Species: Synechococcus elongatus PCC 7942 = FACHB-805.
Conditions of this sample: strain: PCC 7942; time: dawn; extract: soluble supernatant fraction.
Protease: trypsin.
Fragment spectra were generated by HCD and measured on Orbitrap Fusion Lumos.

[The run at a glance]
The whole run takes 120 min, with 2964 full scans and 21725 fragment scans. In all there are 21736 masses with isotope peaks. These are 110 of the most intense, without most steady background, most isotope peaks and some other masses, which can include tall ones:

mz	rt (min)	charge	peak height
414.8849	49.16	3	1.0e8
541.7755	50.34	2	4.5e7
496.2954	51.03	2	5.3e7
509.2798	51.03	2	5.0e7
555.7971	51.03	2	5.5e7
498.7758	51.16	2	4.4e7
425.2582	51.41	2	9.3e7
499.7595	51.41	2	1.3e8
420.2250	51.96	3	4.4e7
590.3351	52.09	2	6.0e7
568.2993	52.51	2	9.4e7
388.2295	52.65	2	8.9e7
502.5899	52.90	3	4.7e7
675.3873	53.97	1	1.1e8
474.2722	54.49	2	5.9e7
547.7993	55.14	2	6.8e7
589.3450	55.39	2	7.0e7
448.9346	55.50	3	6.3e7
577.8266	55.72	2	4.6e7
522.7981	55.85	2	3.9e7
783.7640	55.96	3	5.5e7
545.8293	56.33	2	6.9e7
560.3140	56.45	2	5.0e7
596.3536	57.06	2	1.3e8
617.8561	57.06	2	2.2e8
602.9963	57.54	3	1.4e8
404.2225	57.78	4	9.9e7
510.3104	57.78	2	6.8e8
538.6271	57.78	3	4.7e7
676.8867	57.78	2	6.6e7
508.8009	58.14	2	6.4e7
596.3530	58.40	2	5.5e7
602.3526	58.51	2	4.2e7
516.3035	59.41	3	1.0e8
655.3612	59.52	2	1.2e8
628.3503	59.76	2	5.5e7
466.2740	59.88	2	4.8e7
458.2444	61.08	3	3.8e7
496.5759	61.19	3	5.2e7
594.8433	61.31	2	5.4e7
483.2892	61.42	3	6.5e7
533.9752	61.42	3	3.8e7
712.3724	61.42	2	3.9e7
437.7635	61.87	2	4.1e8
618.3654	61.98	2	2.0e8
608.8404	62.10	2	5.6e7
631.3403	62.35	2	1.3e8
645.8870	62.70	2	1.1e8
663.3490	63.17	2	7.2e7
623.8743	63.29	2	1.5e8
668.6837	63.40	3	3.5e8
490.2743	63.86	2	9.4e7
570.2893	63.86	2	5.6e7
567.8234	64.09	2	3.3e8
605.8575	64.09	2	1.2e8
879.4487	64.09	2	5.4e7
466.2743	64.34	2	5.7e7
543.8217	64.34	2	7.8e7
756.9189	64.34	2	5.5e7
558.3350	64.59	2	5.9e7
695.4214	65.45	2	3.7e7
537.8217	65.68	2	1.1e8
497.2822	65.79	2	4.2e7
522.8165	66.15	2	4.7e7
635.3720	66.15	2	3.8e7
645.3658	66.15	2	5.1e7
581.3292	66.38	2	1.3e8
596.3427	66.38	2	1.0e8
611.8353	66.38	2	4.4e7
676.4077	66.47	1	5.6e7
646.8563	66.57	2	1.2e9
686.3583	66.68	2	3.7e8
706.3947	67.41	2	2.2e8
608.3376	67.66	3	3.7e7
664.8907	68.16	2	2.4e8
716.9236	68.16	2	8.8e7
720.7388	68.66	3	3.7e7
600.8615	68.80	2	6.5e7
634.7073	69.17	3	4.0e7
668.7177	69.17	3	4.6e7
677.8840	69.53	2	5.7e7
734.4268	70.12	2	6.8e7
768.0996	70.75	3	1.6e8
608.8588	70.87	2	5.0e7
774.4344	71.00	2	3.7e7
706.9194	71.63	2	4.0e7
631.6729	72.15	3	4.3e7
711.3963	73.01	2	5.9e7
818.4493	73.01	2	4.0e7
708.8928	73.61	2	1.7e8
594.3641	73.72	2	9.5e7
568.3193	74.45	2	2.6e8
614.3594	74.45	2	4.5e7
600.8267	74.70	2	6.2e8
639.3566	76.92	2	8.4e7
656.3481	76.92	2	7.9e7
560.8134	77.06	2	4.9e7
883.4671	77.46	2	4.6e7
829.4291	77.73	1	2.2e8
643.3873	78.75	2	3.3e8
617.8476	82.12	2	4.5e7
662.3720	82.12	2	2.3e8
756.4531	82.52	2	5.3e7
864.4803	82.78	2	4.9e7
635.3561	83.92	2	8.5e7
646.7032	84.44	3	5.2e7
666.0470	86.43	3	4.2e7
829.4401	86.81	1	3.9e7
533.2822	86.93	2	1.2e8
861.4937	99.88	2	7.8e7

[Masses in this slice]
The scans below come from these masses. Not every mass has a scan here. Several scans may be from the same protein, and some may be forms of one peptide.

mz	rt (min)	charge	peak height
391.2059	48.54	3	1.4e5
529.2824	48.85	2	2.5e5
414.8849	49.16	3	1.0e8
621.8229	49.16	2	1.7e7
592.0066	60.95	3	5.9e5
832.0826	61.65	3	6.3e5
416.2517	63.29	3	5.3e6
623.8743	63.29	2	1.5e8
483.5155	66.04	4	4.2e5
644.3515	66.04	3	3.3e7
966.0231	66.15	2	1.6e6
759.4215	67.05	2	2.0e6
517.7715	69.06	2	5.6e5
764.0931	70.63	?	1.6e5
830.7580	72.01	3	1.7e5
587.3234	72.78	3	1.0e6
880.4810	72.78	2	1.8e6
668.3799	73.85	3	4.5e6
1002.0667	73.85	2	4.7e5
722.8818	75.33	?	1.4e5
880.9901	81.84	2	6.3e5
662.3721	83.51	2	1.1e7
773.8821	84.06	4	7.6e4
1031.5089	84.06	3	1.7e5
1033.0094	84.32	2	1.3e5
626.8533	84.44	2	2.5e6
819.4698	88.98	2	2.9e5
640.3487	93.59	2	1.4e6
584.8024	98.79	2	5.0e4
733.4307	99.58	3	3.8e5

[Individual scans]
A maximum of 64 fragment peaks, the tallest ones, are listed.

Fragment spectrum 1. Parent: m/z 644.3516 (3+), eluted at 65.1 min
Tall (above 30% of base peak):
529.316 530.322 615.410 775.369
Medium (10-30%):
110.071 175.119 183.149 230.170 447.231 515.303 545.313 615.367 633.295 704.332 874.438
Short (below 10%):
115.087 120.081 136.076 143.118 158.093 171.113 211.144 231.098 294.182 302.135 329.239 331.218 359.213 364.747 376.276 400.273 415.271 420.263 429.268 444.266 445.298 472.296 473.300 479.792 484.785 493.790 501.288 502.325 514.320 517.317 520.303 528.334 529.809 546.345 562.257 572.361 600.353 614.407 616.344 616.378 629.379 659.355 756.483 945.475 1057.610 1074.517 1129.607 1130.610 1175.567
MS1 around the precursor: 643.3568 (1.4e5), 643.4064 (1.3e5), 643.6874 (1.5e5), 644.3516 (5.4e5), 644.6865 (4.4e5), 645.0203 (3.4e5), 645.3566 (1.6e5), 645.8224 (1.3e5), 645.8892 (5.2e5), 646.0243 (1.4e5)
Putative IDs:
- SK(tmt)TPLTEAVAAADSQGR | 0.99
From: C-phycocyanin alpha subunit (cpcA1, P13530) (or a close relative)
Ions assigned:
y_1 175.119
y_4 447.231
y_5 562.257
y_6 633.295
y_7 704.332
y_8 775.369
y_9 874.438
y_10 945.475
y_11 1074.517
y_12 1175.567
b_2 445.298
b_3 546.345
b_5 756.483
b_6^2 429.268
b_7^2 493.790
b_8 1057.610
y_1-NH3 158.093
b_3-H2O 528.334
b_6-H2O^2 420.263
b_7-H2O^2 484.785
b_8-H2O^2 520.303
TEA internal 302.135
whole tag 230.170

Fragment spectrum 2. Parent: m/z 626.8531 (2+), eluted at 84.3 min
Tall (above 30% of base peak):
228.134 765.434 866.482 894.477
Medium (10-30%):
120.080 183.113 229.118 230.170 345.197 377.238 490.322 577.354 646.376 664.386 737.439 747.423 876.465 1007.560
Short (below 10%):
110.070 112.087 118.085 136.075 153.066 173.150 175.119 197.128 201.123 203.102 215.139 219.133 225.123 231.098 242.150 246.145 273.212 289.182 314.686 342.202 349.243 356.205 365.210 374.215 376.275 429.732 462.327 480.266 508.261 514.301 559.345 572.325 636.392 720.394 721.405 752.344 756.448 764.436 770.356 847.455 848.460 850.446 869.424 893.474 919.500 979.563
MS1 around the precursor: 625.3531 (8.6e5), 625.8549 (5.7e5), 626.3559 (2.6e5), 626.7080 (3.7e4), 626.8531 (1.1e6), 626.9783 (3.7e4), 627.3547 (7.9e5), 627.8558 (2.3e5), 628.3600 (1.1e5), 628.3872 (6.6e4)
Putative IDs:
- (tmt)-FLSSTELQV | 0.99
From: C-phycocyanin alpha subunit (cpcA1, P13530)
Ions assigned:
y_1 118.085
y_2 246.145
y_8 876.465
b_1 377.238
b_2 490.322
b_3 577.354
b_4 664.386
b_5 765.434
b_6 894.477
b_7 1007.560
y_2-H2O 228.134
y_2-NH3 229.118
y_3-NH3 342.202
b_3-H2O 559.345
b_4-H2O 646.376
b_5-H2O 747.423
a_1 349.243
a_2 462.327
a_4 636.392
a_5 737.439
a_6 866.482
a_7 979.563
LS-H2O internal 183.113
LS internal 201.123
TE-CO internal 203.102
TE internal 231.098
LQ internal 242.150
Imm-F 120.080
whole tag 230.170

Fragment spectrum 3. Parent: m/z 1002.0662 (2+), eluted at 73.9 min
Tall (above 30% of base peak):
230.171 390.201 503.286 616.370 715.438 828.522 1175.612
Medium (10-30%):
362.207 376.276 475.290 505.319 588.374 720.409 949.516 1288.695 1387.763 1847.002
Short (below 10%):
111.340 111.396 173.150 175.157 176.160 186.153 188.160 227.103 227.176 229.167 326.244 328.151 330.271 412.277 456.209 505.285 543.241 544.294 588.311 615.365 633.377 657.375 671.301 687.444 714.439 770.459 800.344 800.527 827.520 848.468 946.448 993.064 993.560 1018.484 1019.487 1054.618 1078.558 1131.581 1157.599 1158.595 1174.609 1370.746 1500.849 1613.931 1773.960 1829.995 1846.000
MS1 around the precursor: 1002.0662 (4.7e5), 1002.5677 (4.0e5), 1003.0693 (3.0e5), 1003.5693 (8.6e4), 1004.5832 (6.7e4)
Putative IDs:
- (tmt)-C(cam)LIVIPETQSQEK(tmt) | 0.99
From: cysteine synthase (Synpcc7942_0171, Q31RW6)
Ions assigned:
y_1 376.276
y_2 505.319
y_3 633.377
y_4 720.409
y_5 848.468
y_6 949.516
y_7 1078.558
y_8 1175.612
y_8^2 588.311
y_9 1288.695
y_10 1387.763
y_11 1500.849
y_12 1613.931
b_1 390.201
b_2 503.286
b_3 616.370
b_4 715.438
b_5 828.522
b_7 1054.618
b_10 1370.746
y_3-H2O 615.365
y_8-H2O 1157.599
y_8-NH3 1158.595
a_1 362.207
a_2 475.290
a_3 588.374
a_4 687.444
a_5 800.527
parent-H2O^2 993.064
parent-NH3^2 993.560
PE internal 227.103
LI internal 227.176
LIV internal 326.244
PET internal 328.151
PETQ internal 456.209
PETQS internal 543.241
PETQSQ internal 671.301
whole tag 230.171

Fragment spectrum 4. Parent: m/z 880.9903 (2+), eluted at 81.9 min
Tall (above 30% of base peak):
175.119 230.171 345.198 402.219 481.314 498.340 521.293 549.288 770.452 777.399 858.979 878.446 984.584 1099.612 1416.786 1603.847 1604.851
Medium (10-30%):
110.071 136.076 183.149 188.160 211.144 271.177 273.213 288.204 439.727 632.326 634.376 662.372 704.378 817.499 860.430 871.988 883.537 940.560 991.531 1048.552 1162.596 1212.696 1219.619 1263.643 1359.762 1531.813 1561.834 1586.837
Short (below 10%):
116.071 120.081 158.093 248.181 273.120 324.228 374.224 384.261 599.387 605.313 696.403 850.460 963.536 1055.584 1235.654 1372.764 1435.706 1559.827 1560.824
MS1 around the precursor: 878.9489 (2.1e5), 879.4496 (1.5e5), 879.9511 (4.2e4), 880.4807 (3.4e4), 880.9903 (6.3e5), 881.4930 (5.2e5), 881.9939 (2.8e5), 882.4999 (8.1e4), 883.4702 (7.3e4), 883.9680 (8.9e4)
Putative IDs:
- (tmt)-N(deam)GFIDTIGNTPLIR | 0.99
From: cysteine synthase (Synpcc7942_0171, Q31RW6)
Ions assigned:
y_1 175.119
y_2 288.204
y_4 498.340
y_5 599.387
y_7 770.452
y_8 883.537
y_9 984.584
y_10 1099.612
y_11 1212.696
y_12 1359.762
y_13 1416.786
b_1 345.198
b_2 402.219
b_3 549.288
b_4 662.372
b_5 777.399
b_6 878.446
b_7 991.531
b_8 1048.552
b_9 1162.596
b_10 1263.643
y_1-NH3 158.093
y_2-NH3 271.177
y_3-NH3 384.261
y_4-NH3 481.314
y_6-NH3 696.403
b_6-H2O 860.430
a_2 374.224
a_3 521.293
a_4 634.376
a_6 850.460
a_7 963.536
a_10 1235.654
parent-H2O^2 871.988
PL-CO internal 183.149
PL internal 211.144
GNT internal 273.120
PLI internal 324.228
Imm-F 120.081
whole tag 230.171

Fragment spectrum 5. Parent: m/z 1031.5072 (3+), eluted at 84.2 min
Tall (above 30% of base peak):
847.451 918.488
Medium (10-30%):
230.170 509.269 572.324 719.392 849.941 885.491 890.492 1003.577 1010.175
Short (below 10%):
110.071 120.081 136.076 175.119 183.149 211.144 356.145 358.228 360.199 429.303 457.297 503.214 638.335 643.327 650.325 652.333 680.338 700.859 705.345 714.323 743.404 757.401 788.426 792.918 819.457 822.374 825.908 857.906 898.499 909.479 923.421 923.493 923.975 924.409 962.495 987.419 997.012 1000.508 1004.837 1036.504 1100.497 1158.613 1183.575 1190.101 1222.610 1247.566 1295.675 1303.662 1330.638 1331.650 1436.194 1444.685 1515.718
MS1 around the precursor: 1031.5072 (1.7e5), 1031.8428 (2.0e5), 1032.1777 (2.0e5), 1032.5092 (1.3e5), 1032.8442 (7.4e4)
Putative IDs:
- (tmt)-QQYRPDQASPIANFFLTGDYTM(ox)QR | 0.99
From: 15-cis-phytoene desaturase (pds, P26294)
Ions assigned:
y_1 175.119
y_5 714.323
y_8 987.419
y_9 1100.497
y_10 1247.566
b_1 358.228
b_6^2 509.269
b_9 1303.662
b_9^2 652.333
b_10^2 700.859
b_11^2 757.401
b_12^2 792.918
b_13^2 849.941
b_15^2 997.012
b_19^2 1190.101
y_5-CH4SO 650.325
y_7-CH4SO 822.374
y_8-CH4SO 923.421
y_9-CH4SO 1036.504
y_10-CH4SO 1183.575
y_11-CH4SO 1330.638
y_12-CH4SO 1444.685
y_13-CH4SO 1515.718
b_4-NH3 788.426
b_6-NH3 1000.508
b_9-H2O^2 643.327
parent-CH4SO^3 1010.175
Imm-F 120.081
Imm-Y 136.076
whole tag 230.170
y_8-CH4SO iso1 924.409
y_11-CH4SO iso1 1331.650

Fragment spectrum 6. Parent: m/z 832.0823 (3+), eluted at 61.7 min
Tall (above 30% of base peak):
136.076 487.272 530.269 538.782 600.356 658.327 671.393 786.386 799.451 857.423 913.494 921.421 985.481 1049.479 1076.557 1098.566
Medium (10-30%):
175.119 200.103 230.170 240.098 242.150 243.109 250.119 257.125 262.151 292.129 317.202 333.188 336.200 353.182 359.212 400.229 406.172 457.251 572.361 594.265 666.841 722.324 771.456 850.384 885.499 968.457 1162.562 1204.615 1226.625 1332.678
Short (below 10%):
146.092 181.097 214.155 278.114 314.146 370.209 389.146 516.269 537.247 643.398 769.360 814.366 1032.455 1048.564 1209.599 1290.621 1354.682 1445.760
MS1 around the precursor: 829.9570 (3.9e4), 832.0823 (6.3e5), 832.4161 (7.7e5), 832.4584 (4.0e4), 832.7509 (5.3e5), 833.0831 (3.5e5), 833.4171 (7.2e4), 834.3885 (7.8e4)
Putative IDs:
- (tmt)-EQIAQNYQQLQAQQGGM(ox)ASR | 0.99
From: Uncharacterized protein (Synpcc7942_2039, Q31LK0)
Ions assigned:
y_1 175.119
y_2 262.151
y_3 333.188
y_5 537.247
y_6 594.265
y_7 722.324
y_8 850.384
y_9 921.421
y_10 1049.479
y_11 1162.562
y_12 1290.621
b_1 359.212
b_2 487.272
b_3 600.356
b_4 671.393
b_5 799.451
b_6 913.494
b_7 1076.557
b_8 1204.615
b_9 1332.678
b_10 1445.760
y_6-CH4SO 530.269
y_7-CH4SO 658.327
y_8-CH4SO 786.386
y_9-CH4SO 857.423
y_10-CH4SO 985.481
y_10-NH3 1032.455
y_11-CH4SO 1098.566
y_12-CH4SO 1226.625
y_13-CH4SO 1354.682
a_3 572.361
a_4 643.398
a_5 771.456
a_6 885.499
a_7 1048.564
AQ internal 200.103
QI-CO internal 214.155
QI internal 242.150
QN internal 243.109
NY-CO internal 250.119
QQ internal 257.125
NY internal 278.114
YQ internal 292.129
AQN internal 314.146
QQL internal 370.209
QNY internal 406.172
Imm-Y 136.076
whole tag 230.170

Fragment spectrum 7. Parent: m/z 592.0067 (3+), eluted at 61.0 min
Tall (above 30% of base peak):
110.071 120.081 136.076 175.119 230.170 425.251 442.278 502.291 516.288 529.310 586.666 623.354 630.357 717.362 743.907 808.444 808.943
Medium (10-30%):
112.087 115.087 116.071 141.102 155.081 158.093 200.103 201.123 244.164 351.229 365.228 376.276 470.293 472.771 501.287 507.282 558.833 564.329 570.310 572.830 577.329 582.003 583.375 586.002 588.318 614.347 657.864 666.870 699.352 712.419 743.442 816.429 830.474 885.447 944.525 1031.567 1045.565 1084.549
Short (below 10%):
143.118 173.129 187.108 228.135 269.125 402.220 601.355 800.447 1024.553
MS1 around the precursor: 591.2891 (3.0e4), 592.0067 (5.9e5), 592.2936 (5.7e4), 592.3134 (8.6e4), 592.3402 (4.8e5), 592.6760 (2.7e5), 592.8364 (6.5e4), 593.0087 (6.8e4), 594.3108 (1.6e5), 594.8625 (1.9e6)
Putative IDs:
- (tmt)-TRLETNSITSPGLR | 0.99
From: Probable porin major outer membrane protein (Synpcc7942_1635, Q31MQ4)
Ions assigned:
y_1 175.119
y_4 442.278
y_5 529.310
y_6 630.357
y_7 743.442
y_10 1045.565
b_2^2 244.164
b_4^2 365.228
b_6^2 472.771
b_7 1031.567
b_7^2 516.288
b_8^2 572.830
b_9^2 623.354
b_10^2 666.870
b_12^2 743.907
b_13^2 800.447
y_1-NH3 158.093
y_4-NH3 425.251
b_2-NH3 470.293
b_3-NH3 583.375
b_4-NH3 712.419
b_7-H2O^2 507.282
b_9-H2O^2 614.347
b_10-H2O^2 657.864
parent-H2O^3 586.002
PG internal 155.081
SI-CO internal 173.129
SI internal 201.123
Imm-R-NH3 112.087
whole tag 230.170

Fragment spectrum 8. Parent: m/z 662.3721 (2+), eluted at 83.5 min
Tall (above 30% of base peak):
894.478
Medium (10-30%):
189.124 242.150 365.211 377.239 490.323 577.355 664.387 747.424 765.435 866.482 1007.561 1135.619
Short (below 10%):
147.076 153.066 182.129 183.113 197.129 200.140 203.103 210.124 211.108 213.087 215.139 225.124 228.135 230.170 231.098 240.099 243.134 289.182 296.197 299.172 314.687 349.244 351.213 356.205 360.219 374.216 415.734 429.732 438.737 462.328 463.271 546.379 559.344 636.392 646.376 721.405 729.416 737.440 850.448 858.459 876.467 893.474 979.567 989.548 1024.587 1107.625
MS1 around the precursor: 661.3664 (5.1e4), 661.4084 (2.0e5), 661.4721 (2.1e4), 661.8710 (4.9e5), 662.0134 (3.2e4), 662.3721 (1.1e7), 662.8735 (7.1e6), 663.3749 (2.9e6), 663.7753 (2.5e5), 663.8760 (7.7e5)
Compared with scan 2, this peptide measures about 71.04 Da heavier. Shared peaks include scan 2's b_1, b_2, b_3, b_4, b_5, b_6 and b_7. Moved by the same mass: scan 2's y_1 to 189.124 (y_2 here).
Putative IDs:
- (tmt)-FLSSTELQVA | 0.99
From: C-phycocyanin alpha subunit (cpcA1, P13530)
Ions assigned:
y_2 189.124
b_1 377.239
b_2 490.323
b_3 577.355
b_4 664.387
b_5 765.435
b_6 894.478
b_7 1007.561
b_8 1135.619
y_3-H2O 299.172
b_3-H2O 559.344
b_4-H2O 646.376
b_5-H2O 747.424
b_6-H2O 876.467
b_7-H2O 989.548
a_1 349.244
a_2 462.328
a_4 636.392
a_5 737.440
a_6 866.482
a_7 979.567
a_8 1107.625
QV-CO internal 200.140
TE-CO internal 203.103
TE-H2O internal 213.087
EL-CO internal 215.139
EL-H2O internal 225.124
QV internal 228.135
TE internal 231.098
LQ internal 242.150
EL internal 243.134
whole tag 230.170

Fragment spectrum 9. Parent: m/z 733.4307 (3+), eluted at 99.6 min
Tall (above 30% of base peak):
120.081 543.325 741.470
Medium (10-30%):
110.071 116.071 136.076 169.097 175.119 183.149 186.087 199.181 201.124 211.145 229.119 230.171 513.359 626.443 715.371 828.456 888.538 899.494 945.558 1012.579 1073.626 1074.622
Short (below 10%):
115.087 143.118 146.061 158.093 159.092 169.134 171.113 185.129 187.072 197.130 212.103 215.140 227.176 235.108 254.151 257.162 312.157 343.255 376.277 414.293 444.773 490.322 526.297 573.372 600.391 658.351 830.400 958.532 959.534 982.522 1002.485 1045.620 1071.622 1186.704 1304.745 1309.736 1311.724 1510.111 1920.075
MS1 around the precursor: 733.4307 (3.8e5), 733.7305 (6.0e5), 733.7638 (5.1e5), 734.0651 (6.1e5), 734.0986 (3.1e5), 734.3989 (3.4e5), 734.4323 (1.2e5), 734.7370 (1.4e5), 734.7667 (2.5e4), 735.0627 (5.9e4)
Putative IDs:
- (tmt)-IAVLDFGQLIALGDPATVR | 0.99
From: ATPase (SEA0032, Q8GIU0)
Ions assigned:
y_1 175.119
y_5 543.325
y_6 658.351
y_7 715.371
y_8 828.456
y_9 899.494
y_10 1012.579
b_1 343.255
b_2 414.293
b_3 513.359
b_4 626.443
b_5 741.470
b_6 888.538
b_7 945.558
b_8 1073.626
b_9 1186.704
y_1-NH3 158.093
y_2-NH3 257.162
y_5-NH3 526.297
a_8 1045.620
AV-CO internal 143.118
PA internal 169.097
AV internal 171.113
IA internal 185.129
GQ internal 186.087
LI-CO internal 199.181
TV internal 201.124
LI internal 227.176
LD internal 229.119
Imm-F 120.081
whole tag 230.171
b_8 iso1 1074.622

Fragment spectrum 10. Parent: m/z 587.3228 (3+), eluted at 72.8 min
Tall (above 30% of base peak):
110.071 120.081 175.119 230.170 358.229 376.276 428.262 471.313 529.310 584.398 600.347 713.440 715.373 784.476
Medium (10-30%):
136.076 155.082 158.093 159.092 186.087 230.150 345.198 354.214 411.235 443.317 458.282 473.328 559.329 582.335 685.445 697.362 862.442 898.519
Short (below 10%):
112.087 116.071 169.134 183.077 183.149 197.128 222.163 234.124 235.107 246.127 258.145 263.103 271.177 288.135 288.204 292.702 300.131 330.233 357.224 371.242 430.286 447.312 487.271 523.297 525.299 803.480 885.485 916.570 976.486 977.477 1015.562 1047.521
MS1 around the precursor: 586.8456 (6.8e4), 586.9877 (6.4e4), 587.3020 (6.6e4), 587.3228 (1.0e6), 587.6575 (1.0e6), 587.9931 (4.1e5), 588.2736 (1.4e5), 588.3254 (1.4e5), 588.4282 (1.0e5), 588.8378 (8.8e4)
Putative IDs:
- (tmt)-QILEANFDATGPVR | 0.99
From: DNA-binding domain-containing protein (Synpcc7942_0966, Q31PM3)
Ions assigned:
y_1 175.119
y_3 371.242
y_4 428.262
y_5 529.310
y_6 600.347
y_7 715.373
y_8 862.442
y_9 976.486
y_10 1047.521
b_1 358.229
b_2 471.313
b_3 584.398
b_4 713.440
b_5 784.476
b_6 898.519
y_1-NH3 158.093
y_3-NH3 354.214
y_4-NH3 411.235
y_6-H2O 582.335
y_7-H2O 697.362
a_1 330.233
a_2 443.317
a_4 685.445
GP internal 155.082
PV-CO internal 169.134
AN internal 186.087
PV internal 197.128
FD-CO internal 235.107
FD internal 263.103
Imm-R-NH3 112.087
Imm-F 120.081
whole tag 230.170
y_9 iso1 977.477

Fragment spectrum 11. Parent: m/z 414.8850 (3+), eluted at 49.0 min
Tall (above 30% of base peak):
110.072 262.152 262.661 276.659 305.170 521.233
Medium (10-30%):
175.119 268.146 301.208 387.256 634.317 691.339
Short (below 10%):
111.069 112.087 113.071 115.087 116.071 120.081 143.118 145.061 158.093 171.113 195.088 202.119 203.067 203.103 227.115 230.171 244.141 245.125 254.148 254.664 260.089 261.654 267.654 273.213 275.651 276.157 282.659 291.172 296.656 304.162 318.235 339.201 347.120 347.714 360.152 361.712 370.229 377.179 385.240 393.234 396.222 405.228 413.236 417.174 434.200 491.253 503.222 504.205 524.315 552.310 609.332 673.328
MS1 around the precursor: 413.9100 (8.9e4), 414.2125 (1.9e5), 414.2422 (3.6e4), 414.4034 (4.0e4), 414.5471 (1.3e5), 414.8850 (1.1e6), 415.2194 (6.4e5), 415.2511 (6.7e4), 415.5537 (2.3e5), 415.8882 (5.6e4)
Putative IDs:
- (tmt)-ANHGLSGDSR | 0.99
From: C-phycocyanin alpha subunit (cpcA1, P13530) (or a close relative)
Ions assigned:
y_1 175.119
y_2 262.152
y_3 377.179
y_4 434.200
y_5 521.233
y_6 634.317
y_7 691.339
b_1 301.208
b_3 552.310
b_3^2 276.659
b_4 609.332
b_4^2 305.170
b_5^2 361.712
b_6^2 405.228
b_8^2 491.253
y_1-NH3 158.093
y_2-H2O 244.141
y_2-NH3 245.125
y_3-NH3 360.152
y_4-NH3 417.174
y_5-H2O 503.222
y_5-NH3 504.205
y_7-H2O 673.328
b_3-H2O^2 267.654
b_3-NH3^2 268.146
b_4-NH3^2 296.656
b_6-H2O^2 396.222
a_1 273.213
a_2 387.256
a_3 524.315
GL-CO internal 143.118
SG internal 145.061
GL internal 171.113
HG internal 195.088
DS internal 203.067
SGD internal 260.089
SGDS internal 347.120
Imm-H 110.072
Imm-R-NH3 112.087
whole tag 230.171

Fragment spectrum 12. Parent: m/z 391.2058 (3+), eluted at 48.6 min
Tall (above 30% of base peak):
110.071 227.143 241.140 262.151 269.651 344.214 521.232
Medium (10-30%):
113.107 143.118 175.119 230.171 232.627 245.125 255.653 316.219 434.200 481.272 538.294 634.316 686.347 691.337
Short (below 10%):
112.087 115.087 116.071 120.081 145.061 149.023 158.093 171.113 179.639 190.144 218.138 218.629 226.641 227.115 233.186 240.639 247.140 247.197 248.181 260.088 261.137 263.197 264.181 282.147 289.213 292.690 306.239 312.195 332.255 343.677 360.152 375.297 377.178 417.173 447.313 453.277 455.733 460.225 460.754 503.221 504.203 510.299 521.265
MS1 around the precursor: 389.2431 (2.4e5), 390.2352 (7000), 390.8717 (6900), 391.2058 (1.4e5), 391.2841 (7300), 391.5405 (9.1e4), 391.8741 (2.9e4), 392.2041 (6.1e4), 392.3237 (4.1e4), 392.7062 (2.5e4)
Compared with scan 11, this peptide measures about 71.04 Da lighter. Shared peaks include scan 11's y_1, y_2, y_3, y_4, y_5, y_6 and y_7. Moved by the same mass, divided by the ion's charge: that scan's b_3 to 481.272 (b_2 here), b_3^2 to 241.140 (b_2^2 here), b_4 to 538.294 (b_3 here), b_4^2 to 269.651 (b_3^2 here), b_8^2 to 455.733 (b_7^2 here).
Putative IDs:
- (tmt)-NHGLSGDSR | 0.99
From: C-phycocyanin alpha subunit (cpcA1, P13530) (or a close relative)
Ions assigned:
y_1 175.119
y_2 262.151
y_3 377.178
y_4 434.200
y_5 521.232
y_6 634.316
y_7 691.337
b_1 344.214
b_2 481.272
b_2^2 241.140
b_3 538.294
b_3^2 269.651
b_7^2 455.733
y_1-NH3 158.093
y_2-NH3 245.125
y_3-NH3 360.152
y_4-NH3 417.173
y_5-H2O 503.221
y_5-NH3 504.203
b_2-NH3^2 232.627
b_3-NH3 521.265
b_3-NH3^2 261.137
a_1 316.219
a_2 453.277
a_3 510.299
GL-CO internal 143.118
SG internal 145.061
GL internal 171.113
SGD internal 260.088
Imm-H 110.071
Imm-R-NH3 112.087
whole tag 230.171

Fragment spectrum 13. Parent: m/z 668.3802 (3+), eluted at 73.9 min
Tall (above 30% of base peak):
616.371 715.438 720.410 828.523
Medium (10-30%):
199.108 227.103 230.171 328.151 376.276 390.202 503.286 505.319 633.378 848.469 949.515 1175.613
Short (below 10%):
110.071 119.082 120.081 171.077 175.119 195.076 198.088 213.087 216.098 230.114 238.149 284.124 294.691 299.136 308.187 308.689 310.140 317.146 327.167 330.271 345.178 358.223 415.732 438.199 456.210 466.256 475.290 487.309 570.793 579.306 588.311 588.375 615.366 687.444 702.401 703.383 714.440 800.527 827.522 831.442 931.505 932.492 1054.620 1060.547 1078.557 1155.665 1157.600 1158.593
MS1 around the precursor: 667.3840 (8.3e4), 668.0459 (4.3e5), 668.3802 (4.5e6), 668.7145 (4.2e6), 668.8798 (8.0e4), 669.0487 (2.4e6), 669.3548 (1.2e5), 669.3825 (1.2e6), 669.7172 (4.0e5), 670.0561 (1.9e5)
The same neutral mass as scan 3, at another charge and at about the same time. The peaks in common include that scan's y_2, y_3, y_4, y_5, y_6, y_7, y_8 and y_8^2.
Putative IDs:
- (tmt)-C(cam)LIVIPETQSQEK(tmt) | 0.99
From: cysteine synthase (Synpcc7942_0171, Q31RW6)
Ions assigned:
y_1 376.276
y_2 505.319
y_3 633.378
y_4 720.410
y_5 848.469
y_6 949.515
y_7 1078.557
y_8 1175.613
y_8^2 588.311
b_1 390.202
b_2 503.286
b_3 616.371
b_4 715.438
b_5 828.523
b_7 1054.620
b_8 1155.665
y_2-H2O 487.309
y_3-H2O 615.366
y_3-H2O^2 308.187
y_4-H2O 702.401
y_4-NH3 703.383
y_5-NH3 831.442
y_5-H2O^2 415.732
y_6-H2O 931.505
y_6-NH3 932.492
y_6-H2O^2 466.256
y_7-H2O 1060.547
y_8-H2O 1157.600
y_8-NH3 1158.593
y_8-H2O^2 579.306
a_2 475.290
a_3 588.375
a_4 687.444
a_5 800.527
QS-H2O internal 198.088
PE-CO internal 199.108
QS internal 216.098
PE internal 227.103
TQ internal 230.114
TQS-H2O internal 299.136
PET-H2O internal 310.140
TQS internal 317.146
PET internal 328.151
PETQ internal 456.210
whole tag 230.171

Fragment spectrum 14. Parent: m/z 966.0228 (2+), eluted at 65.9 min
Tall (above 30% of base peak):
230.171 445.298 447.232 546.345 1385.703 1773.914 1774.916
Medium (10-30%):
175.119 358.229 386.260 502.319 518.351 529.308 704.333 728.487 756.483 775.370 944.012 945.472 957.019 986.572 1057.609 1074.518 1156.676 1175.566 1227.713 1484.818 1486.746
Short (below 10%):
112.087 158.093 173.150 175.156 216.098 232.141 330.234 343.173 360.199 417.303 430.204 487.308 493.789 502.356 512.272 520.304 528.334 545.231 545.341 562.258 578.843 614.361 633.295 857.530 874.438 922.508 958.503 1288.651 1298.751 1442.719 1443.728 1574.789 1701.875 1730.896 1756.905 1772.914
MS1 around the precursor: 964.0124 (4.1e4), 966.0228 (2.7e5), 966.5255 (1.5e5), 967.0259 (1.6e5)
Same neutral mass as scan 1, at another charge. Recurring here: that scan's y_5, y_6, y_7, y_8, y_9, y_10, y_11 and y_12.
Putative IDs:
- SK(tmt)TPLTEAVAAADSQGR | 0.99
From: C-phycocyanin alpha subunit (cpcA1, P13530) (or a close relative)
Ions assigned:
y_1 175.119
y_2 232.141
y_3 360.199
y_4 447.232
y_5 562.258
y_6 633.295
y_7 704.333
y_8 775.370
y_9 874.438
y_10 945.472
y_11 1074.518
y_12 1175.566
y_13 1288.651
y_14 1385.703
y_15 1486.746
y_16^2 922.508
b_2 445.298
b_3 546.345
b_5 756.483
b_6 857.530
b_7 986.572
b_8 1057.609
b_8^2 529.308
b_9 1156.676
b_9^2 578.843
b_10 1227.713
b_10^2 614.361
b_11 1298.751
b_13 1484.818
y_1-NH3 158.093
y_3-NH3 343.173
y_4-NH3 430.204
y_5-NH3 545.231
b_3-H2O 528.334
b_8-H2O^2 520.304
a_2 417.303
a_3 518.351
a_5 728.487
parent-H2O^2 957.019
SQ internal 216.098
PLTEA internal 512.272
Imm-R-NH3 112.087
whole tag 230.171

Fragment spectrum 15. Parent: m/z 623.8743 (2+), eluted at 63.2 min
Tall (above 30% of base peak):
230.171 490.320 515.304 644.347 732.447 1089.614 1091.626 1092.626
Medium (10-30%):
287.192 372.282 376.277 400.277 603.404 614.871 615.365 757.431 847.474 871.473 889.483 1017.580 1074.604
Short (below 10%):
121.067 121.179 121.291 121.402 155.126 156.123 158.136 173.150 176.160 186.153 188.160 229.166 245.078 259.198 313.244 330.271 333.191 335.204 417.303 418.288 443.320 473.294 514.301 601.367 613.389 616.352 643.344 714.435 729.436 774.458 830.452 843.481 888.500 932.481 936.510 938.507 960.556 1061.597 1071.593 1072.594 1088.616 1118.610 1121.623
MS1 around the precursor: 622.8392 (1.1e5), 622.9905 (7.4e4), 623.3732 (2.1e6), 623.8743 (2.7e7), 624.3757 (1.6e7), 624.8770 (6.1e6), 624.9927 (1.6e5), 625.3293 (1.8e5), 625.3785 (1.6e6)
Putative IDs:
- (tmt)-GLDEINK(tmt) | 0.99
From: C-phycocyanin alpha subunit (cpcA1, P13530) (or a close relative)
Ions assigned:
y_1 376.277
y_2 490.320
y_3 603.404
y_4 732.447
y_5 847.474
y_6 960.556
b_1 287.192
b_2 400.277
b_3 515.304
b_4 644.347
b_5 757.431
b_6 871.473
y_2-NH3 473.294
y_4-H2O 714.435
y_5-NH3 830.452
a_1 259.198
a_2 372.282
a_4 616.352
a_5 729.436
a_6 843.481
parent-H2O^2 614.871
parent-NH3^2 615.365
whole tag 230.171

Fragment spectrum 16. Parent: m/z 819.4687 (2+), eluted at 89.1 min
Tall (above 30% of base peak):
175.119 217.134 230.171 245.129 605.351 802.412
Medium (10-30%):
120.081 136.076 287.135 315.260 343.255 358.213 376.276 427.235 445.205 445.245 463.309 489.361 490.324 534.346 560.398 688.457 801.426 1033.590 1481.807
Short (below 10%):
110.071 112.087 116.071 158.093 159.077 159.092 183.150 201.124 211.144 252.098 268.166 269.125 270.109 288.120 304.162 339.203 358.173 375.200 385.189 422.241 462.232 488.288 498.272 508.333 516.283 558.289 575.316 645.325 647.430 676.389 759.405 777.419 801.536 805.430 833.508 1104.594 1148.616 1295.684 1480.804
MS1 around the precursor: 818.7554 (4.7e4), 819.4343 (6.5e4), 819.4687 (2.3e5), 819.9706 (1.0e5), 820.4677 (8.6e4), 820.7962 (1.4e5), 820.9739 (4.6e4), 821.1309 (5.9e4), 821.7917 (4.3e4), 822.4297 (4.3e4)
Putative IDs:
- (tmt)-LFN(deam)AEWLASK(tmt) | 0.99
From: cysteine synthase (Synpcc7942_0171, Q31RW6)
Ions assigned:
y_1 376.276
y_2 463.309
y_3 534.346
y_4 647.430
y_5 833.508
y_7 1033.590
y_8 1148.616
y_9 1295.684
b_1 343.255
b_2 490.324
b_3 605.351
b_4 676.389
b_5 805.430
b_7 1104.594
a_1 315.260
Imm-F 120.081
Imm-W 159.092
whole tag 230.171

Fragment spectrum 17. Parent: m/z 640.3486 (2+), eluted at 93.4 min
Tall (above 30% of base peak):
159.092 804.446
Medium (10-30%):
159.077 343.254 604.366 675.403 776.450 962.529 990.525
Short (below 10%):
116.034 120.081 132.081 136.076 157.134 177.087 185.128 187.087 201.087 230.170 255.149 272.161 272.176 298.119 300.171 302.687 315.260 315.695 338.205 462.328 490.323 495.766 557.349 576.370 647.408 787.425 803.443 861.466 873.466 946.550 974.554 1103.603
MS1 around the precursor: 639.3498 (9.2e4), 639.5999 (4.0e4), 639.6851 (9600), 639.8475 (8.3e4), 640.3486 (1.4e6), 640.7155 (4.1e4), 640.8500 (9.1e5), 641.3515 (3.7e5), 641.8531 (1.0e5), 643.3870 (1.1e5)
Putative IDs:
- (tmt)-LFNAEWLAS | 0.99
From: cysteine synthase (Synpcc7942_0171, Q31RW6)
Ions assigned:
y_2 177.087
b_1 343.254
b_2 490.323
b_3 604.366
b_4 675.403
b_5 804.446
b_6 990.525
b_7 1103.603
y_2-H2O 159.077
y_3-H2O 272.161
b_5-NH3 787.425
a_1 315.260
a_2 462.328
a_3 576.370
a_4 647.408
a_5 776.450
a_6 962.529
LA-CO internal 157.134
LA internal 185.128
AE internal 201.087
WL-CO internal 272.176
WL internal 300.171
Imm-F 120.081
Imm-W 159.092
whole tag 230.170

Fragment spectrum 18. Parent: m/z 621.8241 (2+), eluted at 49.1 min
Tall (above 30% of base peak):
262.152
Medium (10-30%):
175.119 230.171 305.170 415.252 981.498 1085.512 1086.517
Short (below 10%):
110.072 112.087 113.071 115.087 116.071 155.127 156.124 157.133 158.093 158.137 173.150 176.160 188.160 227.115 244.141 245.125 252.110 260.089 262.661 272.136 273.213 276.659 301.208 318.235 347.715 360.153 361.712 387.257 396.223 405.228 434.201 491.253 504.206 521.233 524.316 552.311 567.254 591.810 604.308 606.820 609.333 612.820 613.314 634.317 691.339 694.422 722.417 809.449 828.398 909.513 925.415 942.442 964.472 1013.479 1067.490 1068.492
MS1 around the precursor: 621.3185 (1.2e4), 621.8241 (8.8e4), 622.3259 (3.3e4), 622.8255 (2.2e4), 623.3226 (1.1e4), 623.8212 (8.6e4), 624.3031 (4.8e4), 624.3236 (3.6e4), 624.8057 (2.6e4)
Same neutral mass as scan 11, at another charge and at about the same time. Shared peaks include scan 11's b_6^2, b_8^2, y_1, y_2, y_4, y_5, y_6 and y_7.
Putative IDs:
- (tmt)-ANHGLSGDSR | 0.99
From: C-phycocyanin alpha subunit (cpcA1, P13530) (or a close relative)
Ions assigned:
y_1 175.119
y_2 262.152
y_4 434.201
y_5 521.233
y_6 634.317
y_7 691.339
y_8 828.398
y_9 942.442
b_1 301.208
b_2 415.252
b_3 552.311
b_4 609.333
b_5 722.417
b_5^2 361.712
b_6 809.449
b_6^2 405.228
b_8 981.498
b_8^2 491.253
y_1-NH3 158.093
y_2-H2O 244.141
y_2-NH3 245.125
y_3-NH3 360.153
y_5-NH3 504.206
y_9-NH3 925.415
b_6-H2O^2 396.223
b_8-NH3 964.472
a_1 273.213
a_2 387.257
a_3 524.316
a_5 694.422
parent-H2O^2 612.820
parent-NH3^2 613.314
NH internal 252.110
SGD internal 260.089
Imm-H 110.072
Imm-R-NH3 112.087
whole tag 230.171

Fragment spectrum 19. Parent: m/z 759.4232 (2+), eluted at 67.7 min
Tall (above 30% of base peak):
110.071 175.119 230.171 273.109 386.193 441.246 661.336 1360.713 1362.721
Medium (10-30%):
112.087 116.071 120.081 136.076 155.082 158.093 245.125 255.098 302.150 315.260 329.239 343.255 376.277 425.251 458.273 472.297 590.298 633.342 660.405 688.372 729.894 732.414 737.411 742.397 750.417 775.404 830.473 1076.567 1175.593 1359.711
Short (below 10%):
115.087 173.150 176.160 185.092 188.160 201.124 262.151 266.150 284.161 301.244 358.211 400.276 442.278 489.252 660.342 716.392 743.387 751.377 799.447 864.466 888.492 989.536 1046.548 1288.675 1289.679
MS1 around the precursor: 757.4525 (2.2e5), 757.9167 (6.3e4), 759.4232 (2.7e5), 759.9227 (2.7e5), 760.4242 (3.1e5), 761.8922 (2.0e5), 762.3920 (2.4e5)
Compared with scan 7, the neutral mass is about 256.17 Da lighter. The peaks in common include scan 7's y_1 and y_4. Moved by the same mass: scan 7's b_7 to 775.404 (b_5 here).
Putative IDs:
- (tmt)-LETN(deam)SITSPGLR | 0.98
From: Probable porin major outer membrane protein (Synpcc7942_1635, Q31MQ4)
Ions assigned:
y_1 175.119
y_4 442.278
y_8 830.473
y_10 1046.548
y_11 1175.593
b_1 343.255
b_2 472.297
b_4 688.372
b_5 775.404
b_6 888.492
b_7 989.536
b_8 1076.567
y_1-NH3 158.093
y_4-NH3 425.251
a_1 315.260
parent-H2O^2 750.417
Imm-R-NH3 112.087
whole tag 230.171

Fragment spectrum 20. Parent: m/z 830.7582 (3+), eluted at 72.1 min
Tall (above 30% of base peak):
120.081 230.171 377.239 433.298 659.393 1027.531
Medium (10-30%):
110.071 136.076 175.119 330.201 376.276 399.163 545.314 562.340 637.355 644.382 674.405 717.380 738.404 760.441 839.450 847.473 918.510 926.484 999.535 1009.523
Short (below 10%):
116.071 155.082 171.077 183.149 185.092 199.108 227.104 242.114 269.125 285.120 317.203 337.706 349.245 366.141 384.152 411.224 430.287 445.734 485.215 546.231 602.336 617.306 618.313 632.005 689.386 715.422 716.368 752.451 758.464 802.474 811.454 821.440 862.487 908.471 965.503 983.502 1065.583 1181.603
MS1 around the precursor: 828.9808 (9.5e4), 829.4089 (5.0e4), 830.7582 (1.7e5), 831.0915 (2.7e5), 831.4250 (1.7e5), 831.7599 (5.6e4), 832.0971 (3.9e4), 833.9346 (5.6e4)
Putative IDs:
- (tmt)-FPYTTSTP(ox)GNNFASTPEGK(tmt) | 0.60
From: C-phycocyanin alpha subunit (cpcA1, P13530) (or a close relative), if the peptide is right
Ions assigned:
y_1 376.276
y_2 433.298
y_3 562.340
y_4 659.393
y_4^2 330.201
y_5 760.441
y_6 847.473
y_7 918.510
y_8 1065.583
b_1 377.239
b_3 637.355
b_4 738.404
b_5 839.450
b_6 926.484
b_7 1027.531
y_3-NH3 545.314
b_5-H2O 821.440
b_6-H2O 908.471
b_7-H2O 1009.523
a_1 349.245
a_5 811.454
a_7 999.535
P(ox)G internal 171.077
TP internal 199.108
PE internal 227.104
P(ox)GN internal 285.120
P(ox)GNN internal 399.163
P(ox)GNNF internal 546.231
Imm-F 120.081
Imm-Y 136.076
whole tag 230.171

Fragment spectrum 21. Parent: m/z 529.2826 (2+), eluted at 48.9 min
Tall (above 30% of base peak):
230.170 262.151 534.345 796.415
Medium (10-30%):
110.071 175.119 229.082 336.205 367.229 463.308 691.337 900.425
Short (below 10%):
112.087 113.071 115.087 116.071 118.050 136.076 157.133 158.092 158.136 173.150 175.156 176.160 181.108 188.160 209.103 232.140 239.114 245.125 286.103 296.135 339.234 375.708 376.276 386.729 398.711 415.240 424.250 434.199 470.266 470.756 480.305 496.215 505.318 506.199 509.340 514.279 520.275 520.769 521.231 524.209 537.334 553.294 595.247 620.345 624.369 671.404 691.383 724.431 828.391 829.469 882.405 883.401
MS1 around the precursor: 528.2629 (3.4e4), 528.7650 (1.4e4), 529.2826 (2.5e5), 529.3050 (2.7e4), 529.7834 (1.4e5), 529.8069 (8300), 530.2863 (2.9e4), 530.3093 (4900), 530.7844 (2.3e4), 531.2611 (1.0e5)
Relative to scan 12, this peptide measures about 114.04 Da lighter. The peaks in common include that scan's y_1, y_2, y_4, y_5 and y_7. Moved by the same mass, divided by the ion's charge: scan 12's b_2 to 367.229 (b_1 here), b_3 to 424.250 (b_2 here), b_7^2 to 398.711 (b_6^2 here).
Putative IDs:
- (tmt)-HGLSGDSR | 0.99
From: C-phycocyanin alpha subunit (cpcA1, P13530) (or a close relative)
Ions assigned:
y_1 175.119
y_2 262.151
y_4 434.199
y_5 521.231
y_7 691.337
b_1 367.229
b_2 424.250
b_3 537.334
b_4 624.369
b_6 796.415
b_6^2 398.711
y_1-NH3 158.092
y_2-NH3 245.125
a_1 339.234
a_3 509.340
parent-H2O^2 520.275
parent-NH3^2 520.769
Imm-H 110.071
Imm-R-NH3 112.087
whole tag 230.170

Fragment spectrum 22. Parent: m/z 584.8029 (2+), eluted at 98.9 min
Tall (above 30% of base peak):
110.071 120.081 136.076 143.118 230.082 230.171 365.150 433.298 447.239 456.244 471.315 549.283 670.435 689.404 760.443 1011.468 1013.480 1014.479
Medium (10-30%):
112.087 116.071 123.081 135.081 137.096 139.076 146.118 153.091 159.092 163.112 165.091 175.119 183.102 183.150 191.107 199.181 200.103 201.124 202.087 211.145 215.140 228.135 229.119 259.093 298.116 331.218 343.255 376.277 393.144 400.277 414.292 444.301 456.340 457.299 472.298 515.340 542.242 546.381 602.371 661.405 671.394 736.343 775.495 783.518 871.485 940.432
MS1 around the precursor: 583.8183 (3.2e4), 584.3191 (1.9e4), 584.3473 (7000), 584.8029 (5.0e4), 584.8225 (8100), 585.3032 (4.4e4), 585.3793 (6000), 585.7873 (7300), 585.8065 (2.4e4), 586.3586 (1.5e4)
Putative IDs: no reliable match

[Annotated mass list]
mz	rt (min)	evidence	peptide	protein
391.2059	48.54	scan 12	(tmt)-NHGLSGDSR	cpcA1 (or a close relative)
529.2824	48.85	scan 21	(tmt)-HGLSGDSR	cpcA1 (or a close relative)
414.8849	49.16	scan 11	(tmt)-ANHGLSGDSR	cpcA1 (or a close relative)
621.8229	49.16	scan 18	(tmt)-ANHGLSGDSR	cpcA1 (or a close relative)
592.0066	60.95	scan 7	(tmt)-TRLETNSITSPGLR	Probable porin major outer membrane protein (Q31MQ4)
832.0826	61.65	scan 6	(tmt)-EQIAQNYQQLQAQQGGM(ox)ASR	Uncharacterized protein (Q31LK0)
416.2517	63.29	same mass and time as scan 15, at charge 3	(tmt)-GLDEINK(tmt)	cpcA1 (or a close relative)
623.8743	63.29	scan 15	(tmt)-GLDEINK(tmt)	cpcA1 (or a close relative)
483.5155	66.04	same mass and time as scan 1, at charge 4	SK(tmt)TPLTEAVAAADSQGR	cpcA1 (or a close relative)
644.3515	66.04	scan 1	SK(tmt)TPLTEAVAAADSQGR	cpcA1 (or a close relative)
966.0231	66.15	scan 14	SK(tmt)TPLTEAVAAADSQGR	cpcA1 (or a close relative)
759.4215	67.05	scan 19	(tmt)-LETN(deam)SITSPGLR	Probable porin major outer membrane protein (Q31MQ4)
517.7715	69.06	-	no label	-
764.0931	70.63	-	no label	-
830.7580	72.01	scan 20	(tmt)-FPYTTSTP(ox)GNNFASTPEGK(tmt) (uncertain)	cpcA1 (or a close relative), if the peptide is right
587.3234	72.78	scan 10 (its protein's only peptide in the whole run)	(tmt)-QILEANFDATGPVR	DNA-binding domain-containing protein (Q31PM3) (rests on one peptide)
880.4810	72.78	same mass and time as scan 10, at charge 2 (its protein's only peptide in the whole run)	(tmt)-QILEANFDATGPVR	DNA-binding domain-containing protein (Q31PM3) (rests on one peptide)
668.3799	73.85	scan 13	(tmt)-C(cam)LIVIPETQSQEK(tmt)	cysteine synthase (Q31RW6)
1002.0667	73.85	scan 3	(tmt)-C(cam)LIVIPETQSQEK(tmt)	cysteine synthase (Q31RW6)
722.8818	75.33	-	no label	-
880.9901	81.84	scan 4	(tmt)-N(deam)GFIDTIGNTPLIR	cysteine synthase (Q31RW6)
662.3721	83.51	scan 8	(tmt)-FLSSTELQVA	cpcA1
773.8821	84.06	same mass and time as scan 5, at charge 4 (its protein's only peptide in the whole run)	(tmt)-QQYRPDQASPIANFFLTGDYTM(ox)QR	pds (rests on one peptide)
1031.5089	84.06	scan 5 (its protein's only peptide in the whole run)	(tmt)-QQYRPDQASPIANFFLTGDYTM(ox)QR	pds (rests on one peptide)
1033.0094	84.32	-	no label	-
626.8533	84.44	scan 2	(tmt)-FLSSTELQV	cpcA1
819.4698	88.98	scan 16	(tmt)-LFN(deam)AEWLASK(tmt)	cysteine synthase (Q31RW6)
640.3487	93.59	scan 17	(tmt)-LFNAEWLAS	cysteine synthase (Q31RW6)
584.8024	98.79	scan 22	no label	-
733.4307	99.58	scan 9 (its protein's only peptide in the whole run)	(tmt)-IAVLDFGQLIALGDPATVR	ATPase (Q8GIU0) (rests on one peptide)

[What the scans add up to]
- Scans 1, 2, 8, 11, 12, 14, 15, 18 and 21: 7 peptides of C-phycocyanin alpha subunit (cpcA1, P13530). These scans cover residues 2-28, 115-121 and 139-148 of its 163 residues. 5 of the peptides could also come from a close relative. Scan 20 may belong here too.
- Scans 3, 4, 13, 16 and 17: 4 peptides of cysteine synthase (Synpcc7942_0171, Q31RW6). These scans cover residues 49-62, 134-146 and 354-363 of its 372 residues.
- Scans 7 and 19: 2 peptides of Probable porin major outer membrane protein (Synpcc7942_1635, Q31MQ4). These scans cover residues 203-216 of its 548 residues.